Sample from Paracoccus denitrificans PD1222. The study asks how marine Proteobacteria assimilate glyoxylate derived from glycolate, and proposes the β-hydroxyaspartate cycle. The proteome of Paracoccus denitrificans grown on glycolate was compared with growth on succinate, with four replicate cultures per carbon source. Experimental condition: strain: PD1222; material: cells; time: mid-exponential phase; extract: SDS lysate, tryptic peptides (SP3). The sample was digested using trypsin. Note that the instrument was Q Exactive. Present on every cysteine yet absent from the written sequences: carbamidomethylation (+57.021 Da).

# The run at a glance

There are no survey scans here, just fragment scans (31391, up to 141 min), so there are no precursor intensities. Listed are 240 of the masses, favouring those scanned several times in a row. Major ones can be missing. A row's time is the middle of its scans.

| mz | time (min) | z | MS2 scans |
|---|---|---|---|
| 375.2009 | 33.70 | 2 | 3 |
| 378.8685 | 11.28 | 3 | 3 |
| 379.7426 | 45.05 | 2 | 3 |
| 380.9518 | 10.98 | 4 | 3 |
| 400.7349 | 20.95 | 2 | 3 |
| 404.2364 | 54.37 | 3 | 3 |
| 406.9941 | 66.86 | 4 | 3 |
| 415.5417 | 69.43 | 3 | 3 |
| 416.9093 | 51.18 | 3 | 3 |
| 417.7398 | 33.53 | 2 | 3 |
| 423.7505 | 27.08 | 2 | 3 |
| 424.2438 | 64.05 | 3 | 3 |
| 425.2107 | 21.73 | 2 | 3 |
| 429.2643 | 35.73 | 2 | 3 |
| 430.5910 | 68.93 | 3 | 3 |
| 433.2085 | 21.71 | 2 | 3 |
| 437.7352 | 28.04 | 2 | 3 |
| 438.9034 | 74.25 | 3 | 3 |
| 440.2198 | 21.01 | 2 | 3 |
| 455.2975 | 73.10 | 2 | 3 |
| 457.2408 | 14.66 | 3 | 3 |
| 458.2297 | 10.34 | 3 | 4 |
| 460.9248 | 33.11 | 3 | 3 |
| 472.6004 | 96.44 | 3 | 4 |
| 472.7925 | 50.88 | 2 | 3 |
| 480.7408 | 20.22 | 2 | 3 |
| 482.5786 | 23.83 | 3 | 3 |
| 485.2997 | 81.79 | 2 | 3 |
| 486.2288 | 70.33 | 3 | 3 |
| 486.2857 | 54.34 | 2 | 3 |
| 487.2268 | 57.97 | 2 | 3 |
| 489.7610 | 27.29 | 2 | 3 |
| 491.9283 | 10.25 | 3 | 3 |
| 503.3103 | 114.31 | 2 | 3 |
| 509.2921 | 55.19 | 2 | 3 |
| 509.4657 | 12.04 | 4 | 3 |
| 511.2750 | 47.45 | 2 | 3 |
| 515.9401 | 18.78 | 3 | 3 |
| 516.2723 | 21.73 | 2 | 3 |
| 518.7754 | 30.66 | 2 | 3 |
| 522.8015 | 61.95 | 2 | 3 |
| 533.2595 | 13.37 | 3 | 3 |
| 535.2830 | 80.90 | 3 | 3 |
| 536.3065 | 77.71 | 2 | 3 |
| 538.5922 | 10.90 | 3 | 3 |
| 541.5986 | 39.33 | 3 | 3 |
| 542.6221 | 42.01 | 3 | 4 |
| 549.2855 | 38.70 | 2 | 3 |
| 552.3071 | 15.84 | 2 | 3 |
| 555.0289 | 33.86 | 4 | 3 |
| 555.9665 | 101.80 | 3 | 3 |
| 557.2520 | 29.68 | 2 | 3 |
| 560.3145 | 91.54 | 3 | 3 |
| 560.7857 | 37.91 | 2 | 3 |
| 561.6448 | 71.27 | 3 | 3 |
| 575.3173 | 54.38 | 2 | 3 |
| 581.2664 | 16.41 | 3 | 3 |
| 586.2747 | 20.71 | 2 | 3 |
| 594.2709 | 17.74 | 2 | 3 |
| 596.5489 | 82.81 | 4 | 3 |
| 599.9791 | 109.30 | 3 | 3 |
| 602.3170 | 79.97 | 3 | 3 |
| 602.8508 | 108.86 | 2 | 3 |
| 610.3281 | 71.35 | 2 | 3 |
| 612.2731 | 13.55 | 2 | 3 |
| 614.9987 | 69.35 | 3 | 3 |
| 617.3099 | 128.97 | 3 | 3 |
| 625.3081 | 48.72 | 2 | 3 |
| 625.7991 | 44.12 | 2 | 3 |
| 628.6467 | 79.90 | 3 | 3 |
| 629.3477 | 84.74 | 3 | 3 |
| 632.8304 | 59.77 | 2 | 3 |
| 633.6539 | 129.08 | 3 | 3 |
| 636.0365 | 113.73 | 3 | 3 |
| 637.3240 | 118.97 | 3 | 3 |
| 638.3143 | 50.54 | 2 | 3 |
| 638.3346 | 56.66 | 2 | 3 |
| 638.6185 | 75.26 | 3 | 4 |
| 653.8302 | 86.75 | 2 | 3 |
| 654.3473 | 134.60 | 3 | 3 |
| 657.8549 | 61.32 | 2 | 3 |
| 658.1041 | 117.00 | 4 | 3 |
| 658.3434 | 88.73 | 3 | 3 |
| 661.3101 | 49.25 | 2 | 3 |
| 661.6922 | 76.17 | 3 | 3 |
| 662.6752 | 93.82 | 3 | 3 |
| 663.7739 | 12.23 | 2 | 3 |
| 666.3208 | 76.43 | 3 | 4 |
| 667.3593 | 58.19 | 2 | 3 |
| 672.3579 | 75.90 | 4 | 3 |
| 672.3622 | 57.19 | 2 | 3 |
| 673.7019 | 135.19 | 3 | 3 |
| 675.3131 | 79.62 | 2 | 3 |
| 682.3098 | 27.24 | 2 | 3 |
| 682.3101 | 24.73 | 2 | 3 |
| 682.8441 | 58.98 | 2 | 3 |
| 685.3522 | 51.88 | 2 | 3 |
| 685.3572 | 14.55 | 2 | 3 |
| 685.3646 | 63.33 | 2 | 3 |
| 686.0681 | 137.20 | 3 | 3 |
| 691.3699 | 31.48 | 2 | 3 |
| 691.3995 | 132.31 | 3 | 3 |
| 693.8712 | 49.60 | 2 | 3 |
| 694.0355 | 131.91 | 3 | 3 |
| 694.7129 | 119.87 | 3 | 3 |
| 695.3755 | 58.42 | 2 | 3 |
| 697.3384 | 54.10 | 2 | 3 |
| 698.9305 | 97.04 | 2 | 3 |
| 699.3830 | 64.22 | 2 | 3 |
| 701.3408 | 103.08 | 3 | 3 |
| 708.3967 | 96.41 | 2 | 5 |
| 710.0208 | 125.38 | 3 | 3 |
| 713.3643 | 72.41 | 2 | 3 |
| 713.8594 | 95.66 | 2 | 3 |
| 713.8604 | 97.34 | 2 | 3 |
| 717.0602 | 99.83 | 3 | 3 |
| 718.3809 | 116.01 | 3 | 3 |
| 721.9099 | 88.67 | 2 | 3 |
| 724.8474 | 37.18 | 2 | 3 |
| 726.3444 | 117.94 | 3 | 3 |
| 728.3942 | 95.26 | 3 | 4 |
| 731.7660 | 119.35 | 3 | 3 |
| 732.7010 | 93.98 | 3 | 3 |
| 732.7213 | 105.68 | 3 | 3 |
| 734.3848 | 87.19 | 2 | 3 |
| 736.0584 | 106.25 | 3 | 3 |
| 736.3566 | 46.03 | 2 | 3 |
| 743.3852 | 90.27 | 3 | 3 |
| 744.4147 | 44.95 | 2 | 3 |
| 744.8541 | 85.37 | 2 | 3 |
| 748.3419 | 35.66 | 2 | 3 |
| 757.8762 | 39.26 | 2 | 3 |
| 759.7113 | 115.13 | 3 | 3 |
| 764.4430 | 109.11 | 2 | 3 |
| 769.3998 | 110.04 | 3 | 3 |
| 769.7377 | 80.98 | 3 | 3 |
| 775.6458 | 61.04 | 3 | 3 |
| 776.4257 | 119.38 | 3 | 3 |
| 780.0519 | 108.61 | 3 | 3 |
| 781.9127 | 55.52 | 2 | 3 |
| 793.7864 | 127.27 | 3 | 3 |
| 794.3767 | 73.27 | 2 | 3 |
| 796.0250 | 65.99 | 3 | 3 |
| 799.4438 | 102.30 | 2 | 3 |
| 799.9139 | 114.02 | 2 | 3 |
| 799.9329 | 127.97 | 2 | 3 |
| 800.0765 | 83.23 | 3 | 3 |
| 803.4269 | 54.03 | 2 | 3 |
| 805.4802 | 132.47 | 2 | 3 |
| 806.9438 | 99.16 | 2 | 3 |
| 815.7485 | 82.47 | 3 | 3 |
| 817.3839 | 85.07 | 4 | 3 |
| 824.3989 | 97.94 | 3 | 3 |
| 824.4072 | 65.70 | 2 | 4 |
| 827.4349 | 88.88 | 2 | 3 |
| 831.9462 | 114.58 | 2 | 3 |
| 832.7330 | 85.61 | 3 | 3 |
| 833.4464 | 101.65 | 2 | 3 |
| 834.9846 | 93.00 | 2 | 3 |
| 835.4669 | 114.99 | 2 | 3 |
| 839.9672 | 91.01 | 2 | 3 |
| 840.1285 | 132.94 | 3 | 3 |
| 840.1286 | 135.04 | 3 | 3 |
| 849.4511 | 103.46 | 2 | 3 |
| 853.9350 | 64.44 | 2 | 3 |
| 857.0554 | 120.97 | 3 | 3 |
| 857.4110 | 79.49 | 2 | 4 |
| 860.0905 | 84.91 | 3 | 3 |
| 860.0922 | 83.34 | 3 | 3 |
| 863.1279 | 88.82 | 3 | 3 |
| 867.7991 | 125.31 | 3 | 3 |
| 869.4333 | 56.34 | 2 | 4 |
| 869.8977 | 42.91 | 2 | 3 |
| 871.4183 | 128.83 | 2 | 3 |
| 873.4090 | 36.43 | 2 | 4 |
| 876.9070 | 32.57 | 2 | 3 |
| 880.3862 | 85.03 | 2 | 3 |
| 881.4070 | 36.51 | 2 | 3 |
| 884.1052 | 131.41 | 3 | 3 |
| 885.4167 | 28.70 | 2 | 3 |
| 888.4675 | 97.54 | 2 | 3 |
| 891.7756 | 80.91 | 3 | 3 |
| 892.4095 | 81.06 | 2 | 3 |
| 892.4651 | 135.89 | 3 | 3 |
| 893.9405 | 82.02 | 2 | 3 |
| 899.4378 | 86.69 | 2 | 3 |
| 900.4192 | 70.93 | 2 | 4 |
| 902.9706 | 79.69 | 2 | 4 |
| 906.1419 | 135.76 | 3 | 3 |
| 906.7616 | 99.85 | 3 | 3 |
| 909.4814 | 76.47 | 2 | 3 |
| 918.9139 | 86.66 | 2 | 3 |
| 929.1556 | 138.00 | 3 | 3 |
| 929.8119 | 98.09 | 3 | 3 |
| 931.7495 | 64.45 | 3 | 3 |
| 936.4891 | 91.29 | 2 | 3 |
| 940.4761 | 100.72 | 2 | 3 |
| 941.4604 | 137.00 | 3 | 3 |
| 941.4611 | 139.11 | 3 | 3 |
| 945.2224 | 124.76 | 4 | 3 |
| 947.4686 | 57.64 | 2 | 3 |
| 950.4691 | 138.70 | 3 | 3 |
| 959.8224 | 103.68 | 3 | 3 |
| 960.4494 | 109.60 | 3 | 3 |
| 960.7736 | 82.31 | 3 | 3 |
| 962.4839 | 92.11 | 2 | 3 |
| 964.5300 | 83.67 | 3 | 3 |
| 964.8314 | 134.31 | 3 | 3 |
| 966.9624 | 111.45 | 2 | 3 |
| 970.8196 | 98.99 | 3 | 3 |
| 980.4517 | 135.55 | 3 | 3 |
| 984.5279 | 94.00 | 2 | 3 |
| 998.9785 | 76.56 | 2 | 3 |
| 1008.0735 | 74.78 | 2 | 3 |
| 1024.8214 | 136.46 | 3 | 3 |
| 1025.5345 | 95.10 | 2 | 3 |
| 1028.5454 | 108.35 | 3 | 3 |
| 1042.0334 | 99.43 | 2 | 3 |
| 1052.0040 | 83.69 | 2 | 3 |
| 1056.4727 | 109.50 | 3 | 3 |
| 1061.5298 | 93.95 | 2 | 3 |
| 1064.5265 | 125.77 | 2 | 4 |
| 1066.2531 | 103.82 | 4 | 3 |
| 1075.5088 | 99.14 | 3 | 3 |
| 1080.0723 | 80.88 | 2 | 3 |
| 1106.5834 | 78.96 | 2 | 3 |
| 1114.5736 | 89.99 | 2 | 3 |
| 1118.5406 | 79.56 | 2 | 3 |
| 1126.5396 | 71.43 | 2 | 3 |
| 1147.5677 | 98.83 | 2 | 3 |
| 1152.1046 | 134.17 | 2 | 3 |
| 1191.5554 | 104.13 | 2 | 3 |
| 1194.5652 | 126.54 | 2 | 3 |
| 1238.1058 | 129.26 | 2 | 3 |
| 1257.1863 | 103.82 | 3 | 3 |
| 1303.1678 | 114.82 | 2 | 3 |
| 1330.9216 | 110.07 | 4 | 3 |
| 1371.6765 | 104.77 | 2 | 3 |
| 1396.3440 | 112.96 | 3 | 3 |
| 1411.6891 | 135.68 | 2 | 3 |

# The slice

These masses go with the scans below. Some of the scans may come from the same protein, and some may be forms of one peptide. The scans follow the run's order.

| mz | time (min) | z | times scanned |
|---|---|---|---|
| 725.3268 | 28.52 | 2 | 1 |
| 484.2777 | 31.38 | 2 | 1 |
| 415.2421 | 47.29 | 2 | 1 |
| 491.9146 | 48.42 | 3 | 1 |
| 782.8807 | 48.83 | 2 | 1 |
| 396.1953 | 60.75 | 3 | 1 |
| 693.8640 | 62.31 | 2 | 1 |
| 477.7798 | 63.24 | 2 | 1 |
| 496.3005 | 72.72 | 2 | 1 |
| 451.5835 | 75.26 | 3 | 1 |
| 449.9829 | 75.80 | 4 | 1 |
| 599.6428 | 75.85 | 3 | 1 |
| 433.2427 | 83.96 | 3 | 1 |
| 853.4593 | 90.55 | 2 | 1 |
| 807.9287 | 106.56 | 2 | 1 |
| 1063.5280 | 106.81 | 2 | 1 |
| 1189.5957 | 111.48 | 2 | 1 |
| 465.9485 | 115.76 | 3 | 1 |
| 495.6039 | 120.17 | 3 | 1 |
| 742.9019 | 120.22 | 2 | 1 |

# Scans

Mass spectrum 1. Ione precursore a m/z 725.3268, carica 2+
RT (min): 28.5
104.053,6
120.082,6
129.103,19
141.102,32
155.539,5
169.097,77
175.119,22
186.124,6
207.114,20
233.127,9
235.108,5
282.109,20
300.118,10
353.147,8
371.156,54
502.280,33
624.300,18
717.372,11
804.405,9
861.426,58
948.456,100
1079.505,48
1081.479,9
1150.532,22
Ion assignments: Imm-M = 104.053 | internal PA-CO = 141.102 | internal PA = 169.097 | y1 = 175.119 | b3-H2O = 282.109 | b3 = 300.118 | b4-H2O = 353.147 | b4 = 371.156 | y4 = 502.280 | y12++ = 624.300 | y6 = 717.372 | y7 = 804.405 | y8 = 861.426 | y9 = 948.456 | y10 = 1079.505 | y11 = 1150.532
Proposed sequence: DSPAMSGSSQPMVR
Assignment confidence: 99%

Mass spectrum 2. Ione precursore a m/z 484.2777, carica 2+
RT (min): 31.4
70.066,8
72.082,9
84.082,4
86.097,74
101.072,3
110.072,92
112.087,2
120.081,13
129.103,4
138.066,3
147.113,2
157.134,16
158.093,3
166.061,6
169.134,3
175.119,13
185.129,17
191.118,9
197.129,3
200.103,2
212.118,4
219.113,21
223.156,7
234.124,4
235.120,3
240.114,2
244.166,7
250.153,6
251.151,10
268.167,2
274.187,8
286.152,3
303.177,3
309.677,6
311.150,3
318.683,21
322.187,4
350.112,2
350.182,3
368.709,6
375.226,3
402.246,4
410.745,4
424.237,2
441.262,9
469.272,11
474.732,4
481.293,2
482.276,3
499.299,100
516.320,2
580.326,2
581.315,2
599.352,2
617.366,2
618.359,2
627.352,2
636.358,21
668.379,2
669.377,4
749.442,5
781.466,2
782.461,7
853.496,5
Ion assignments: Imm-P = 70.066 | Imm-V = 72.082 | Imm-L/I = 86.097 | Imm-H = 110.072 | Imm-R-NH3 = 112.087 | Imm-F = 120.081 | internal AI-CO = 157.134 | y1-NH3 = 158.093 | internal PV-CO = 169.134 | y1 = 175.119 | internal AI = 185.129 | a2 = 191.118 | internal PV = 197.129 | b2 = 219.113 | internal IH-CO = 223.156 | internal HP = 235.120 | y5++ = 250.153 | internal IH = 251.151 | internal PVA = 268.167 | y3-NH3 = 286.152 | y3 = 303.177 | y6++ = 318.683 | internal AIH = 322.187 | b7++ = 368.709 | y7++ = 375.226 | y4 = 402.246 | y8++ = 410.745 | y5-NH3 = 482.276 | y5 = 499.299 | y6 = 636.358 | y7 = 749.442
Proposed sequence: FAIHPVAGR
Assignment confidence: 99%

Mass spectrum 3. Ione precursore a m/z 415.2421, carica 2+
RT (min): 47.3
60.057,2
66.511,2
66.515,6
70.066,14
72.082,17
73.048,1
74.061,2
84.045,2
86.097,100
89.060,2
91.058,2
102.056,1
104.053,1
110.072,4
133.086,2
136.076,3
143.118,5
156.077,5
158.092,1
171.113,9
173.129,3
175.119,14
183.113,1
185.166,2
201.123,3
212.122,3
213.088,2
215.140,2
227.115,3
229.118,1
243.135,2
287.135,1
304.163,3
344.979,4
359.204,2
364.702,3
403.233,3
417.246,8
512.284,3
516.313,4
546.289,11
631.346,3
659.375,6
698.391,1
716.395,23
Ion assignments: Imm-E-H2O = 84.045 | Imm-L/I = 86.097 | Imm-E = 102.056 | a2 = 143.118 | y1-NH3 = 158.092 | b2 = 171.113 | y1 = 175.119 | internal LE-CO = 215.140 | internal LE = 243.135 | y2-NH3 = 287.135 | y2 = 304.163 | y3 = 417.246 | y4 = 546.289 | y5 = 659.375 | y6-H2O = 698.391 | y6 = 716.395
Proposed sequence: LGLEIER
Assignment confidence: 99%

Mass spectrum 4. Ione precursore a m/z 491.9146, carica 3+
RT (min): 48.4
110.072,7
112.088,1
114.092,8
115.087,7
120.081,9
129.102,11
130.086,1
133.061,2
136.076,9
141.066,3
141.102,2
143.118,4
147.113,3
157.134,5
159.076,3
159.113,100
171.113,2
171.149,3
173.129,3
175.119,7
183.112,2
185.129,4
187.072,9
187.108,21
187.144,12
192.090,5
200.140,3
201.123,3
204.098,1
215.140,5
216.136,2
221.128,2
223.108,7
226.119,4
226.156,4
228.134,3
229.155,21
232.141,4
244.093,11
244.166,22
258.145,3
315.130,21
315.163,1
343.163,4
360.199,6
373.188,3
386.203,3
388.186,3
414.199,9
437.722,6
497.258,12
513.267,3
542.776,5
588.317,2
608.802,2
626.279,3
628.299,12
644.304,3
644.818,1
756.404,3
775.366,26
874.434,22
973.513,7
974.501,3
Ion assignments: Imm-H = 110.072 | Imm-R-NH3 = 112.088 | Imm-F = 120.081 | internal VA-CO = 143.118 | internal AD-CO = 159.076 | a2 = 159.113 | internal VA = 171.113 | y1 = 175.119 | internal AD = 187.072 | b2 = 187.108 | internal QV-CO = 200.140 | internal QV = 228.134 | y2 = 232.141 | internal DQ = 244.093 | b3 = 258.145 | internal ADQ = 315.130 | internal DQV = 343.163 | y3 = 360.199 | y6++ = 388.186 | internal VADQ = 414.199 | y7++ = 437.722 | y4 = 497.258 | y9-NH3++ = 542.776 | y10++ = 608.802 | y5 = 628.299 | y6 = 775.366 | y7 = 874.434 | y8 = 973.513
Proposed sequence: SVADQVVFMHQGR
Assignment confidence: 99%

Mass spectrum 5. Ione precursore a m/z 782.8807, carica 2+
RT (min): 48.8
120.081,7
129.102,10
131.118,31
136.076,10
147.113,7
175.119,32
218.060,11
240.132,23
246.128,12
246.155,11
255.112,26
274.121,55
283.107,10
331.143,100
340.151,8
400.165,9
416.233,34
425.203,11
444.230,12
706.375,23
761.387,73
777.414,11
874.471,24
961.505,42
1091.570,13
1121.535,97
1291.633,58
Ion assignments: y1 = 175.119 | internal CG = 218.060 | a2 = 246.128 | y2 = 246.155 | b2 = 274.121 | b3 = 331.143 | a4 = 416.233 | b4 = 444.230 | y8 = 761.387 | y9 = 874.471 | y10 = 961.505 | y11 = 1121.535 | y13 = 1291.633
Proposed sequence: ICGICSISQSAAAAR
Assignment confidence: 99%

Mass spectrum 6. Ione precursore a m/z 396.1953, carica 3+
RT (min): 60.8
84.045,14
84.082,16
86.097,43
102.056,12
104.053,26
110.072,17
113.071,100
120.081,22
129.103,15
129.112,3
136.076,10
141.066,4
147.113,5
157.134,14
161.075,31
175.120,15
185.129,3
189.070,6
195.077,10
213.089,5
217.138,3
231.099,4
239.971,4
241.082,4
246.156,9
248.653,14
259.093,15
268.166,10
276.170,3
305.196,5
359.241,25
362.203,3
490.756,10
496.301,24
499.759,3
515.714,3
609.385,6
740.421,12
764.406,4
Ion assignments: Imm-E-H2O = 84.045 | Imm-L/I = 86.097 | Imm-E = 102.056 | Imm-M = 104.053 | Imm-H = 110.072 | internal LA-CO = 157.134 | a2 = 161.075 | y1 = 175.120 | internal LA = 185.129 | b2 = 189.070 | internal EE-CO = 231.099 | internal EE-H2O = 241.082 | y2 = 246.156 | y4++ = 248.653 | internal EE = 259.093 | y5++ = 305.196 | y3 = 359.241 | y6-NH3++ = 362.203 | y8-H2O++ = 490.756 | y4 = 496.301 | y8++ = 499.759 | y5 = 609.385 | y6 = 740.421
Proposed sequence: GMEEMLHLAR
Assignment confidence: 99%

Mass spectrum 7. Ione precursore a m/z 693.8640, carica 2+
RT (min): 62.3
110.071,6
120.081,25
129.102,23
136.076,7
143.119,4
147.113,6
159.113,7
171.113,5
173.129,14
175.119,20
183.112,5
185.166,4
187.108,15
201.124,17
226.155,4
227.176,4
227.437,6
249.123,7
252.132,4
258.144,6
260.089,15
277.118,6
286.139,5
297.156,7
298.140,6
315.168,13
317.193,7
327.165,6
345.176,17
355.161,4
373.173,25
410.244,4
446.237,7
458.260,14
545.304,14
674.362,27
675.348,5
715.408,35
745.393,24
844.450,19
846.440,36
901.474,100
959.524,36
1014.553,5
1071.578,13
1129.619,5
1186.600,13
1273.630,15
Ion assignments: internal GI-CO = 143.119 | internal GI = 171.113 | a2 = 173.129 | y1 = 175.119 | b2-H2O = 183.112 | b2 = 201.124 | internal SDG = 260.089 | internal DGI = 286.139 | b3-H2O = 298.140 | y3 = 317.193 | a4 = 345.176 | b4-H2O = 355.161 | b4 = 373.173 | y4 = 446.237 | y5 = 545.304 | y7 = 715.408 | y8 = 844.450 | y9 = 901.474 | y10 = 1014.553 | y11 = 1071.578 | y12 = 1186.600 | y13 = 1273.630
Proposed sequence: ISDGIGEGLVEAAR
Assignment confidence: 99%
Likely interfering peptide: SVAGILTAGGVAQSR, 2+, precursor 693.89. Ions: b2 = 187.108 | b3 = 258.144 | b4 = 315.168 | y8 = 745.393 | y9 = 846.440 | y10 = 959.524

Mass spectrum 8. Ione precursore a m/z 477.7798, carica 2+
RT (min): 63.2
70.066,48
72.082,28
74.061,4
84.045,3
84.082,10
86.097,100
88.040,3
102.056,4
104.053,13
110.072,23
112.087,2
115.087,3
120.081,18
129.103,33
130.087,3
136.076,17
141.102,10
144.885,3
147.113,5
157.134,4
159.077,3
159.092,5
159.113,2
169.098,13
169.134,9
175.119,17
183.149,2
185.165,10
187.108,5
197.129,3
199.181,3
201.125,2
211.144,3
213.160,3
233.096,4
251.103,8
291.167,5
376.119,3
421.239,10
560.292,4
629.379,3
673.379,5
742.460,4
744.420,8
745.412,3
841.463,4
Ion assignments: Imm-P = 70.066 | Imm-Q-NH3 = 84.045 | Imm-L/I = 86.097 | Imm-R-NH3 = 112.087 | internal PA-CO = 141.102 | Imm-W = 159.092 | internal PA = 169.098 | y1 = 175.119 | a2 = 183.149 | b2 = 211.144 | y7++ = 421.239 | y4 = 560.292 | y5 = 673.379 | y6 = 744.420 | y7 = 841.463
Proposed sequence: IPALWQAR
Assignment confidence: 98%

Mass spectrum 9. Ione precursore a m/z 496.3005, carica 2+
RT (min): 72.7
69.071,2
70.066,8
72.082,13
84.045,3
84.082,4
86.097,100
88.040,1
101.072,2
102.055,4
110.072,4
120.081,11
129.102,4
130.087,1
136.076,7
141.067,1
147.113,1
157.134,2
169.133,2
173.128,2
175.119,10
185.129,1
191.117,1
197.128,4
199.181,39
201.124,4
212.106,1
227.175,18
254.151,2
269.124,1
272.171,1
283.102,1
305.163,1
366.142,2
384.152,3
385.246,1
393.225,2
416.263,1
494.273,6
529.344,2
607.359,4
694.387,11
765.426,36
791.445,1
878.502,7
Ion assignments: Imm-L/I = 86.097 | Imm-F = 120.081 | internal LA-CO = 157.134 | internal SL-CO = 173.128 | y1 = 175.119 | internal LA = 185.129 | a2 = 199.181 | internal SL = 201.124 | b2 = 227.175 | y2-NH3 = 305.163 | b4 = 385.246 | y3 = 393.225 | y4 = 494.273 | y5 = 607.359 | y6 = 694.387 | y7 = 765.426 | y8 = 878.502
Proposed sequence: ILASLTAFR
Assignment confidence: 99%

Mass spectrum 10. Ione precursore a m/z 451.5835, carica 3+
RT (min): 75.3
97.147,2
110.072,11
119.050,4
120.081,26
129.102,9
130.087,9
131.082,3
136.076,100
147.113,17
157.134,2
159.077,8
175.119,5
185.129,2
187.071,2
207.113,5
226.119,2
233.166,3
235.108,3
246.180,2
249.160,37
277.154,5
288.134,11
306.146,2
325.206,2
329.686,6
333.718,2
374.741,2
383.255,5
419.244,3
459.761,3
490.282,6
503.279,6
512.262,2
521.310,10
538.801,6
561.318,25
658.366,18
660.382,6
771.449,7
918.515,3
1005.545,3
Ion assignments: Imm-H = 110.072 | Imm-F = 120.081 | y1-H2O = 129.102 | y1-NH3 = 130.087 | internal AS-CO = 131.082 | Imm-Y = 136.076 | y1 = 147.113 | internal LA-CO = 157.134 | internal AS = 159.077 | internal LA = 185.129 | internal SF-CO = 207.113 | internal SF = 235.108 | y2 = 246.180 | a2 = 249.160 | b2 = 277.154 | internal ASF-H2O = 288.134 | internal ASF = 306.146 | y6++ = 329.686 | y8++ = 459.761 | y9++ = 503.279 | y5 = 521.310 | y10++ = 538.801 | y6 = 658.366 | y7 = 771.449 | y8 = 918.515 | y9 = 1005.545
Proposed sequence: YLASFIHAGFVK
Assignment confidence: 99%

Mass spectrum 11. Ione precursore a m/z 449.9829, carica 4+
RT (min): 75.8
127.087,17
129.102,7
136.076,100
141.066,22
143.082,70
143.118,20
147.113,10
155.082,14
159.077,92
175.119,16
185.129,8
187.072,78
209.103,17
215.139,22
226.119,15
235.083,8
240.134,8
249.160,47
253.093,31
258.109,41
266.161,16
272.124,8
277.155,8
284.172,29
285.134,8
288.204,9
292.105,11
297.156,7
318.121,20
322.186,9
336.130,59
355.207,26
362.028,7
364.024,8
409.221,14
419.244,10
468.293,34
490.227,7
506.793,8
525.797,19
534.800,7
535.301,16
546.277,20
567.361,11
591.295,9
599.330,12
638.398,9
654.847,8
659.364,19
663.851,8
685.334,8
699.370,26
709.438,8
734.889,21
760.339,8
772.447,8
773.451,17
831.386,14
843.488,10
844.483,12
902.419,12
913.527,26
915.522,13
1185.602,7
Ion assignments: y1-H2O = 129.102 | b2 = 143.082 | y1 = 147.113 | b3 = 258.109 | y2-H2O = 266.161 | internal AAE = 272.124 | y2 = 284.172 | internal LAH = 322.186 | y3 = 355.207 | y4 = 468.293 | y10++ = 525.797 | y5 = 567.361 | y11++ = 599.330 | y6 = 638.398 | y12-H2O++ = 654.847 | y12++ = 663.851 | y13++ = 699.370 | y7 = 709.438 | y14++ = 734.889 | y9 = 913.527
Proposed sequence: AADAAAEFHGFAAVLAHK
Assignment confidence: 99%
Likely interfering peptide: YLGPAALLHAYR, 3+, precursor 448.92. Ions: y1 = 175.119 | b2 = 277.155 | y3 = 409.221 | y4 = 546.277 | y5 = 659.364 | y6 = 772.447 | y7 = 843.488

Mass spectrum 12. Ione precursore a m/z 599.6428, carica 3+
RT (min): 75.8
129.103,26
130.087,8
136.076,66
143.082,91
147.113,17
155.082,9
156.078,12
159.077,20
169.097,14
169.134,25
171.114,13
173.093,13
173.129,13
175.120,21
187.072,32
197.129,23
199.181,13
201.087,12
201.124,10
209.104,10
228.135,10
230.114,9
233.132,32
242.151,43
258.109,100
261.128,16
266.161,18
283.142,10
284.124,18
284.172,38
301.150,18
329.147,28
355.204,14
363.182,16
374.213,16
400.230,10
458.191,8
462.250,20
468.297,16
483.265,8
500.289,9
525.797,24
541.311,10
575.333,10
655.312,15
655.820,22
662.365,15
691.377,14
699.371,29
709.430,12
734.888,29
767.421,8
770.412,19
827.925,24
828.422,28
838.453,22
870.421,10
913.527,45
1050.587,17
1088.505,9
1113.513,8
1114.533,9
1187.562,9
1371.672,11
Same neutral mass as scan 11, in a different charge state and at about the same time. Recurring here: that scan's y1, y2, y4, y7, y9, y10++, y13++ and y14++.
Ion assignments: y1-H2O = 129.103 | y1-NH3 = 130.087 | b2 = 143.082 | y1 = 147.113 | a3 = 230.114 | internal AAV = 242.151 | b3 = 258.109 | y2-H2O = 266.161 | y2 = 284.172 | a4 = 301.150 | b4 = 329.147 | y4 = 468.297 | y10++ = 525.797 | y13++ = 699.371 | y7 = 709.430 | y14++ = 734.888 | y15++ = 770.412 | y16++ = 827.925 | y16++ iso1 = 828.422 | y9 = 913.527 | y10 = 1050.587
Proposed sequence: AADAAAEFHGFAAVLAHK
Assignment confidence: 99%
Likely interfering peptide: KVDHVLSNSFGFGGTNASLVMGR, 4+, precursor 599.06. Ions: y1 = 175.120 | y3 = 363.182 | y4 = 462.250 | y5 = 575.333 | y6 = 662.365

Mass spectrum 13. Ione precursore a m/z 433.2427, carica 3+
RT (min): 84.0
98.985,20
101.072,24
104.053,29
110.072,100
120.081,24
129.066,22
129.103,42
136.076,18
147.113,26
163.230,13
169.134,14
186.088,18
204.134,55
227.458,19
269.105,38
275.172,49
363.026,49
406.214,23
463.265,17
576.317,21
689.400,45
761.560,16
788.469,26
Ion assignments: a2 = 101.072 | Imm-M = 104.053 | Imm-H = 110.072 | b2 = 129.066 | y1-H2O = 129.103 | y1 = 147.113 | y2 = 204.134 | internal MH = 269.105 | y3 = 275.172 | y4 = 406.214 | y9++ = 463.265 | y6 = 576.317 | y7 = 689.400 | y8 = 788.469
Proposed sequence: AGLMHVLGLMAGK
Assignment confidence: 99%

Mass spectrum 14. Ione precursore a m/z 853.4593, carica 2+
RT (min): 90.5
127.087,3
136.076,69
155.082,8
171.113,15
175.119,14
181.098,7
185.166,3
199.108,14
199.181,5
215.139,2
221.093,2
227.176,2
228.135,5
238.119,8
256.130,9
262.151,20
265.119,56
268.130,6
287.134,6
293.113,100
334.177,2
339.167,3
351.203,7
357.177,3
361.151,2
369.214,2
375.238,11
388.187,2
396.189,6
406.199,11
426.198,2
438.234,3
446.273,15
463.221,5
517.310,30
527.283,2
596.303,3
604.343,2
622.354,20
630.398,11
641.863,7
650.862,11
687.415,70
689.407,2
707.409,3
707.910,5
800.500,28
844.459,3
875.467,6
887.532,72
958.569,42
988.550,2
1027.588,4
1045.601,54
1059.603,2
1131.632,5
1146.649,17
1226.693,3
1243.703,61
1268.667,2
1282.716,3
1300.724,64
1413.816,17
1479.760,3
Ion assignments: internal GP-CO = 127.087 | Imm-Y = 136.076 | internal GP = 155.082 | internal LG = 171.113 | y1 = 175.119 | internal PT-H2O = 181.098 | internal PT = 199.108 | internal GPT-H2O = 238.119 | internal GPT = 256.130 | y2 = 262.151 | a2 = 265.119 | b2 = 293.113 | internal PTSA = 357.177 | internal LGPT = 369.214 | y3 = 375.238 | b3-H2O = 388.187 | b3 = 406.199 | y4 = 446.273 | b4 = 463.221 | y5 = 517.310 | y13++ = 622.354 | y6 = 630.398 | y14-H2O++ = 641.863 | y14++ = 650.862 | y7 = 687.415 | y15++ = 707.409 | y8 = 800.500 | parent-H2O++ = 844.459 | y9 = 887.532 | y10 = 958.569 | y11-H2O = 1027.588 | y11 = 1045.601 | y12 = 1146.649 | y13 = 1243.703 | y14-H2O = 1282.716 | y14 = 1300.724 | y15 = 1413.816
Proposed sequence: YELGPTSASLGIAALSR
Assignment confidence: 99%

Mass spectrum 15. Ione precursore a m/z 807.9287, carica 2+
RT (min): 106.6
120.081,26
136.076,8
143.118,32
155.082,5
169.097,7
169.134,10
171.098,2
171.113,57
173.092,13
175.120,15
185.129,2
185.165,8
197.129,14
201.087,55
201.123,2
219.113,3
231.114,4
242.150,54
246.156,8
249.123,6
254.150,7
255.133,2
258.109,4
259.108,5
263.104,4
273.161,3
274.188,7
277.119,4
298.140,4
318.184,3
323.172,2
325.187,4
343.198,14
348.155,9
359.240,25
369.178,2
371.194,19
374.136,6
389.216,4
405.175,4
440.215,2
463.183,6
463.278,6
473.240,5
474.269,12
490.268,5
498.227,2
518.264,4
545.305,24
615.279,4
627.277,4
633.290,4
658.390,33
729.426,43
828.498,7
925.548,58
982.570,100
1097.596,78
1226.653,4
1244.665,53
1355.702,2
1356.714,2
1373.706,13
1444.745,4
Ion assignments: Imm-F = 120.081 | a2 = 143.118 | internal GP = 155.082 | internal PV-CO = 169.134 | b2 = 171.113 | internal AE-CO = 173.092 | y1 = 175.120 | internal LA = 185.129 | internal PV = 197.129 | internal AE = 201.087 | b3 = 242.150 | y2 = 246.156 | internal EF-CO = 249.123 | internal GPV = 254.150 | internal EF-H2O = 259.108 | internal FD = 263.104 | internal EF = 277.119 | internal GPVA = 325.187 | a4 = 343.198 | internal AEF = 348.155 | y3 = 359.240 | internal DGPV = 369.178 | b4 = 371.194 | internal AEFD = 463.183 | y9++ = 463.278 | y4 = 474.269 | a5 = 490.268 | b5 = 518.264 | y5 = 545.305 | b6-H2O = 615.279 | b6 = 633.290 | y6 = 658.390 | y7 = 729.426 | y8 = 828.498 | y9 = 925.548 | y10 = 982.570 | y11 = 1097.596 | y12-H2O = 1226.653 | y12 = 1244.665 | y13-H2O = 1355.702 | y13-H2O iso1 = 1356.714 | y13 = 1373.706 | y14 = 1444.745
Proposed sequence: GLAEFDGPVALADLAR
Assignment confidence: 99%

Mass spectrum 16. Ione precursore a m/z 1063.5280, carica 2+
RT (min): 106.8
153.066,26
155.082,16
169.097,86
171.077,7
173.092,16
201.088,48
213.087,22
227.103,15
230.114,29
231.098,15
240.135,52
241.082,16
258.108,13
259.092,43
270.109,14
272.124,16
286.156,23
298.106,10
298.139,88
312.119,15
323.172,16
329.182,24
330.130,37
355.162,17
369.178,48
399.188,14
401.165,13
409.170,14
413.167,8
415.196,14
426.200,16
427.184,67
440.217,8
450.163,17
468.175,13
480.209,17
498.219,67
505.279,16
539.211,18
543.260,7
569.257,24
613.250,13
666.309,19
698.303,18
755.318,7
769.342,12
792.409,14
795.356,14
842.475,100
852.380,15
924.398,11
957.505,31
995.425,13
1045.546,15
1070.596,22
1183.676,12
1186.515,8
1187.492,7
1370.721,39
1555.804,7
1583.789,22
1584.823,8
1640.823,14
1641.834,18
Ion assignments: b2 = 286.156 | b3 = 415.196 | b5 = 543.260 | y14++ = 792.409 | y7 = 842.475 | y8 = 957.505 | y9 = 1070.596 | y10 = 1183.676 | y14 = 1583.789 | y15 = 1640.823 | y15 iso1 = 1641.834
Proposed sequence: VWEAGPGDMLLDPQTVELR
Assignment confidence: 90%

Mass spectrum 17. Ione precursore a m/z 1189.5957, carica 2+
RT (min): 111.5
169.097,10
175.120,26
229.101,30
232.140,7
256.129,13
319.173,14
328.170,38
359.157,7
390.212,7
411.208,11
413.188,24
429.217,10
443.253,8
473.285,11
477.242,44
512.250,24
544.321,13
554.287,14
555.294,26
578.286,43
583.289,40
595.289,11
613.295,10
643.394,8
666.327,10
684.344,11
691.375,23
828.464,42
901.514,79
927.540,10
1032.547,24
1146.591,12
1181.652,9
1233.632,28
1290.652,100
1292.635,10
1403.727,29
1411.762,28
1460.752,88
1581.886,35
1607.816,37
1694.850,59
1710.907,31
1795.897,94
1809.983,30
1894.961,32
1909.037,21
Ion assignments: b2 = 169.097 | y1 = 175.120 | internal PM = 229.101 | y2 = 232.140 | b3 = 256.129 | y3 = 319.173 | internal PMV = 328.170 | y4 = 390.212 | internal PSPM = 413.188 | internal PMVT = 429.217 | y5 = 477.242 | internal PSPMV = 512.250 | a6 = 555.294 | y6 = 578.286 | b6 = 583.289 | b7-H2O = 666.327 | b7 = 684.344 | y7 = 691.375 | y9 = 901.514 | y10 = 1032.547 | y11 = 1146.591 | y12 = 1233.632 | y13 = 1290.652 | y14 = 1403.727 | y15 = 1460.752 | y16 = 1607.816 | y17 = 1694.850 | y18 = 1795.897 | y19 = 1894.961
Proposed sequence: APSPMVTSFGLGSNMPLLTSASGR
Assignment confidence: 99%

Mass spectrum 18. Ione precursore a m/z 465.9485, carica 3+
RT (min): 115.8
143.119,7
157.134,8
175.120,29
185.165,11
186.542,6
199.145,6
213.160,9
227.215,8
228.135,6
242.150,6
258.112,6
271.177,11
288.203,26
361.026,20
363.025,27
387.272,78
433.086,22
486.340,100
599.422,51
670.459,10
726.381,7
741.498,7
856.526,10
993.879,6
Ion assignments: y1 = 175.120 | internal LV-CO = 185.165 | internal VV = 199.145 | internal LV = 213.160 | b3 = 228.135 | internal IQ = 242.150 | y2-NH3 = 271.177 | y2 = 288.203 | y3 = 387.272 | y4 = 486.340 | y5 = 599.422 | y6 = 670.459 | b8 = 726.381 | y7 = 741.498 | y8 = 856.526
Proposed sequence: GGIQALDAALVVLR
Assignment confidence: 99%

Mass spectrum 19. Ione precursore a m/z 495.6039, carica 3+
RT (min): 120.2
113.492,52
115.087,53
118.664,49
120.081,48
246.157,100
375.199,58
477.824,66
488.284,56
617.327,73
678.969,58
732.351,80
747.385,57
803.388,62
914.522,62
Ion assignments: a2 = 115.087 | y2 = 246.157 | y3 = 375.199 | y4 = 488.284 | y5 = 617.327 | y6 = 732.351 | y7 = 803.388
Proposed sequence: AALLEAIADEIEAR
Assignment confidence: 90%

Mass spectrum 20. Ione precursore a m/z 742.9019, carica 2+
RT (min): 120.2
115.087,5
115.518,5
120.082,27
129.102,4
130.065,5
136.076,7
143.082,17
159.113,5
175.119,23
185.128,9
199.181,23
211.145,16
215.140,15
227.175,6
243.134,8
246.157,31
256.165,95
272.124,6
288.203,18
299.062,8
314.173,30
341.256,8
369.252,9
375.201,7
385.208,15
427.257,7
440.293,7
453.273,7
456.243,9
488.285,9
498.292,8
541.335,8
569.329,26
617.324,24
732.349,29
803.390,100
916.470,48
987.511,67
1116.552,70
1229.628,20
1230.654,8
The same neutral mass as scan 19, in a different charge state and at about the same time. Shared peaks include scan 19's y2, y3, y4, y5, y6 and y7.
Ion assignments: a2 = 115.087 | b2 = 143.082 | y1 = 175.119 | internal AL = 185.128 | internal LL-CO = 199.181 | internal LE-CO = 215.140 | internal LL = 227.175 | internal LE = 243.134 | y2 = 246.157 | b3 = 256.165 | internal LEA = 314.173 | a4 = 341.256 | b4 = 369.252 | y3 = 375.201 | internal EAIA = 385.208 | internal ALLE = 427.257 | y4 = 488.285 | b5 = 498.292 | a6 = 541.335 | b6 = 569.329 | y5 = 617.324 | y6 = 732.349 | y7 = 803.390 | y8 = 916.470 | y9 = 987.511 | y10 = 1116.552 | y11 = 1229.628
Proposed sequence: AALLEAIADEIEAR
Assignment confidence: 99%

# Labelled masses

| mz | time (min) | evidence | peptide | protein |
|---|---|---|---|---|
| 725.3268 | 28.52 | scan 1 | DSPAMSGSSQPMVR | Amino acid ABC transporter ATP-binding protein, PAAT family (A1BB35) |
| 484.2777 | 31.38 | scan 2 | FAIHPVAGR | NAD(P) transhydrogenase subunit beta (A1B9B9) |
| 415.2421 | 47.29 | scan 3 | LGLEIER | Regulatory protein, IclR (A1AYE1) |
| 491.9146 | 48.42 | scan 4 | SVADQVVFMHQGR | Amino acid ABC transporter ATP-binding protein, PAAT family (A1BB35) |
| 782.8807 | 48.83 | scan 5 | ICGICSISQSAAAAR | Nickel-dependent hydrogenase, large subunit (A1B6N2) |
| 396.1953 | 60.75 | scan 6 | GMEEMLHLAR | Aldehyde dehydrogenase (A1BBN1) |
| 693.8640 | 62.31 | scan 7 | ISDGIGEGLVEAAR | Nickel-dependent hydrogenase, large subunit (A1B6N2) |
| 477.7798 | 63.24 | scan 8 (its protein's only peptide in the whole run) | IPALWQAR | Sulphate transporter (A1B5A5) (rests on one peptide) |
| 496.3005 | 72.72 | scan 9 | ILASLTAFR | Nickel-dependent hydrogenase, large subunit (A1B6N2) |
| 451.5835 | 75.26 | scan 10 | YLASFIHAGFVK | Regulatory protein, IclR (A1AYE1) |
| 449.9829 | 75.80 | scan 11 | AADAAAEFHGFAAVLAHK | NAD(P) transhydrogenase subunit beta (A1B9B9) |
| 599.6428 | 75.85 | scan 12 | AADAAAEFHGFAAVLAHK | NAD(P) transhydrogenase subunit beta (A1B9B9) |
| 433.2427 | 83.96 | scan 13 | AGLMHVLGLMAGK | Nickel-dependent hydrogenase, large subunit (A1B6N2) |
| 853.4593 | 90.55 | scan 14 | YELGPTSASLGIAALSR | Regulatory protein, IclR (A1AYE1) |
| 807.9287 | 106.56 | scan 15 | GLAEFDGPVALADLAR | Regulatory protein, IclR (A1AYE1) |
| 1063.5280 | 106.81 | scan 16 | VWEAGPGDMLLDPQTVELR | Amino acid ABC transporter ATP-binding protein, PAAT family (A1BB35) |
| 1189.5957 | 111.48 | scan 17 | APSPMVTSFGLGSNMPLLTSASGR | Regulatory protein, IclR (A1AYE1) |
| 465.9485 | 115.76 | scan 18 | GGIQALDAALVVLR | Regulatory protein, IclR (A1AYE1) |
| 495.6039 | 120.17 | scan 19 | AALLEAIADEIEAR | Aldehyde dehydrogenase (A1BBN1) |
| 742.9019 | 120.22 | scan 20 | AALLEAIADEIEAR | Aldehyde dehydrogenase (A1BBN1) |

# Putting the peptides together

- Scans 1, 4 and 16: 3 peptides of Amino acid ABC transporter ATP-binding protein, PAAT family (Pden_4668, A1BB35). These scans cover residues 13-26 and 224-255 of its 262 residues.
- Scans 2, 11 and 12: 2 peptides of NAD(P) transhydrogenase subunit beta (Pden_4047, A1B9B9). These scans cover residues 117-134 and 358-366 of its 479 residues.
- Scans 3, 10, 14, 15, 17 and 18: 6 peptides of Regulatory protein, IclR (Pden_0169, A1AYE1). These scans cover residues 13-42, 54-65, 73-89, 129-152 and 167-173 of its 275 residues.
- Scans 5, 7, 9 and 13: 4 peptides of Nickel-dependent hydrogenase, large subunit (Pden_3095, A1B6N2). These scans cover residues 61-75, 151-163, 187-195 and 390-403 of its 477 residues.
- Scans 6, 19 and 20: 2 peptides of Aldehyde dehydrogenase (Pden_4865, A1BBN1). These scans cover residues 65-78 and 402-411 of its 504 residues.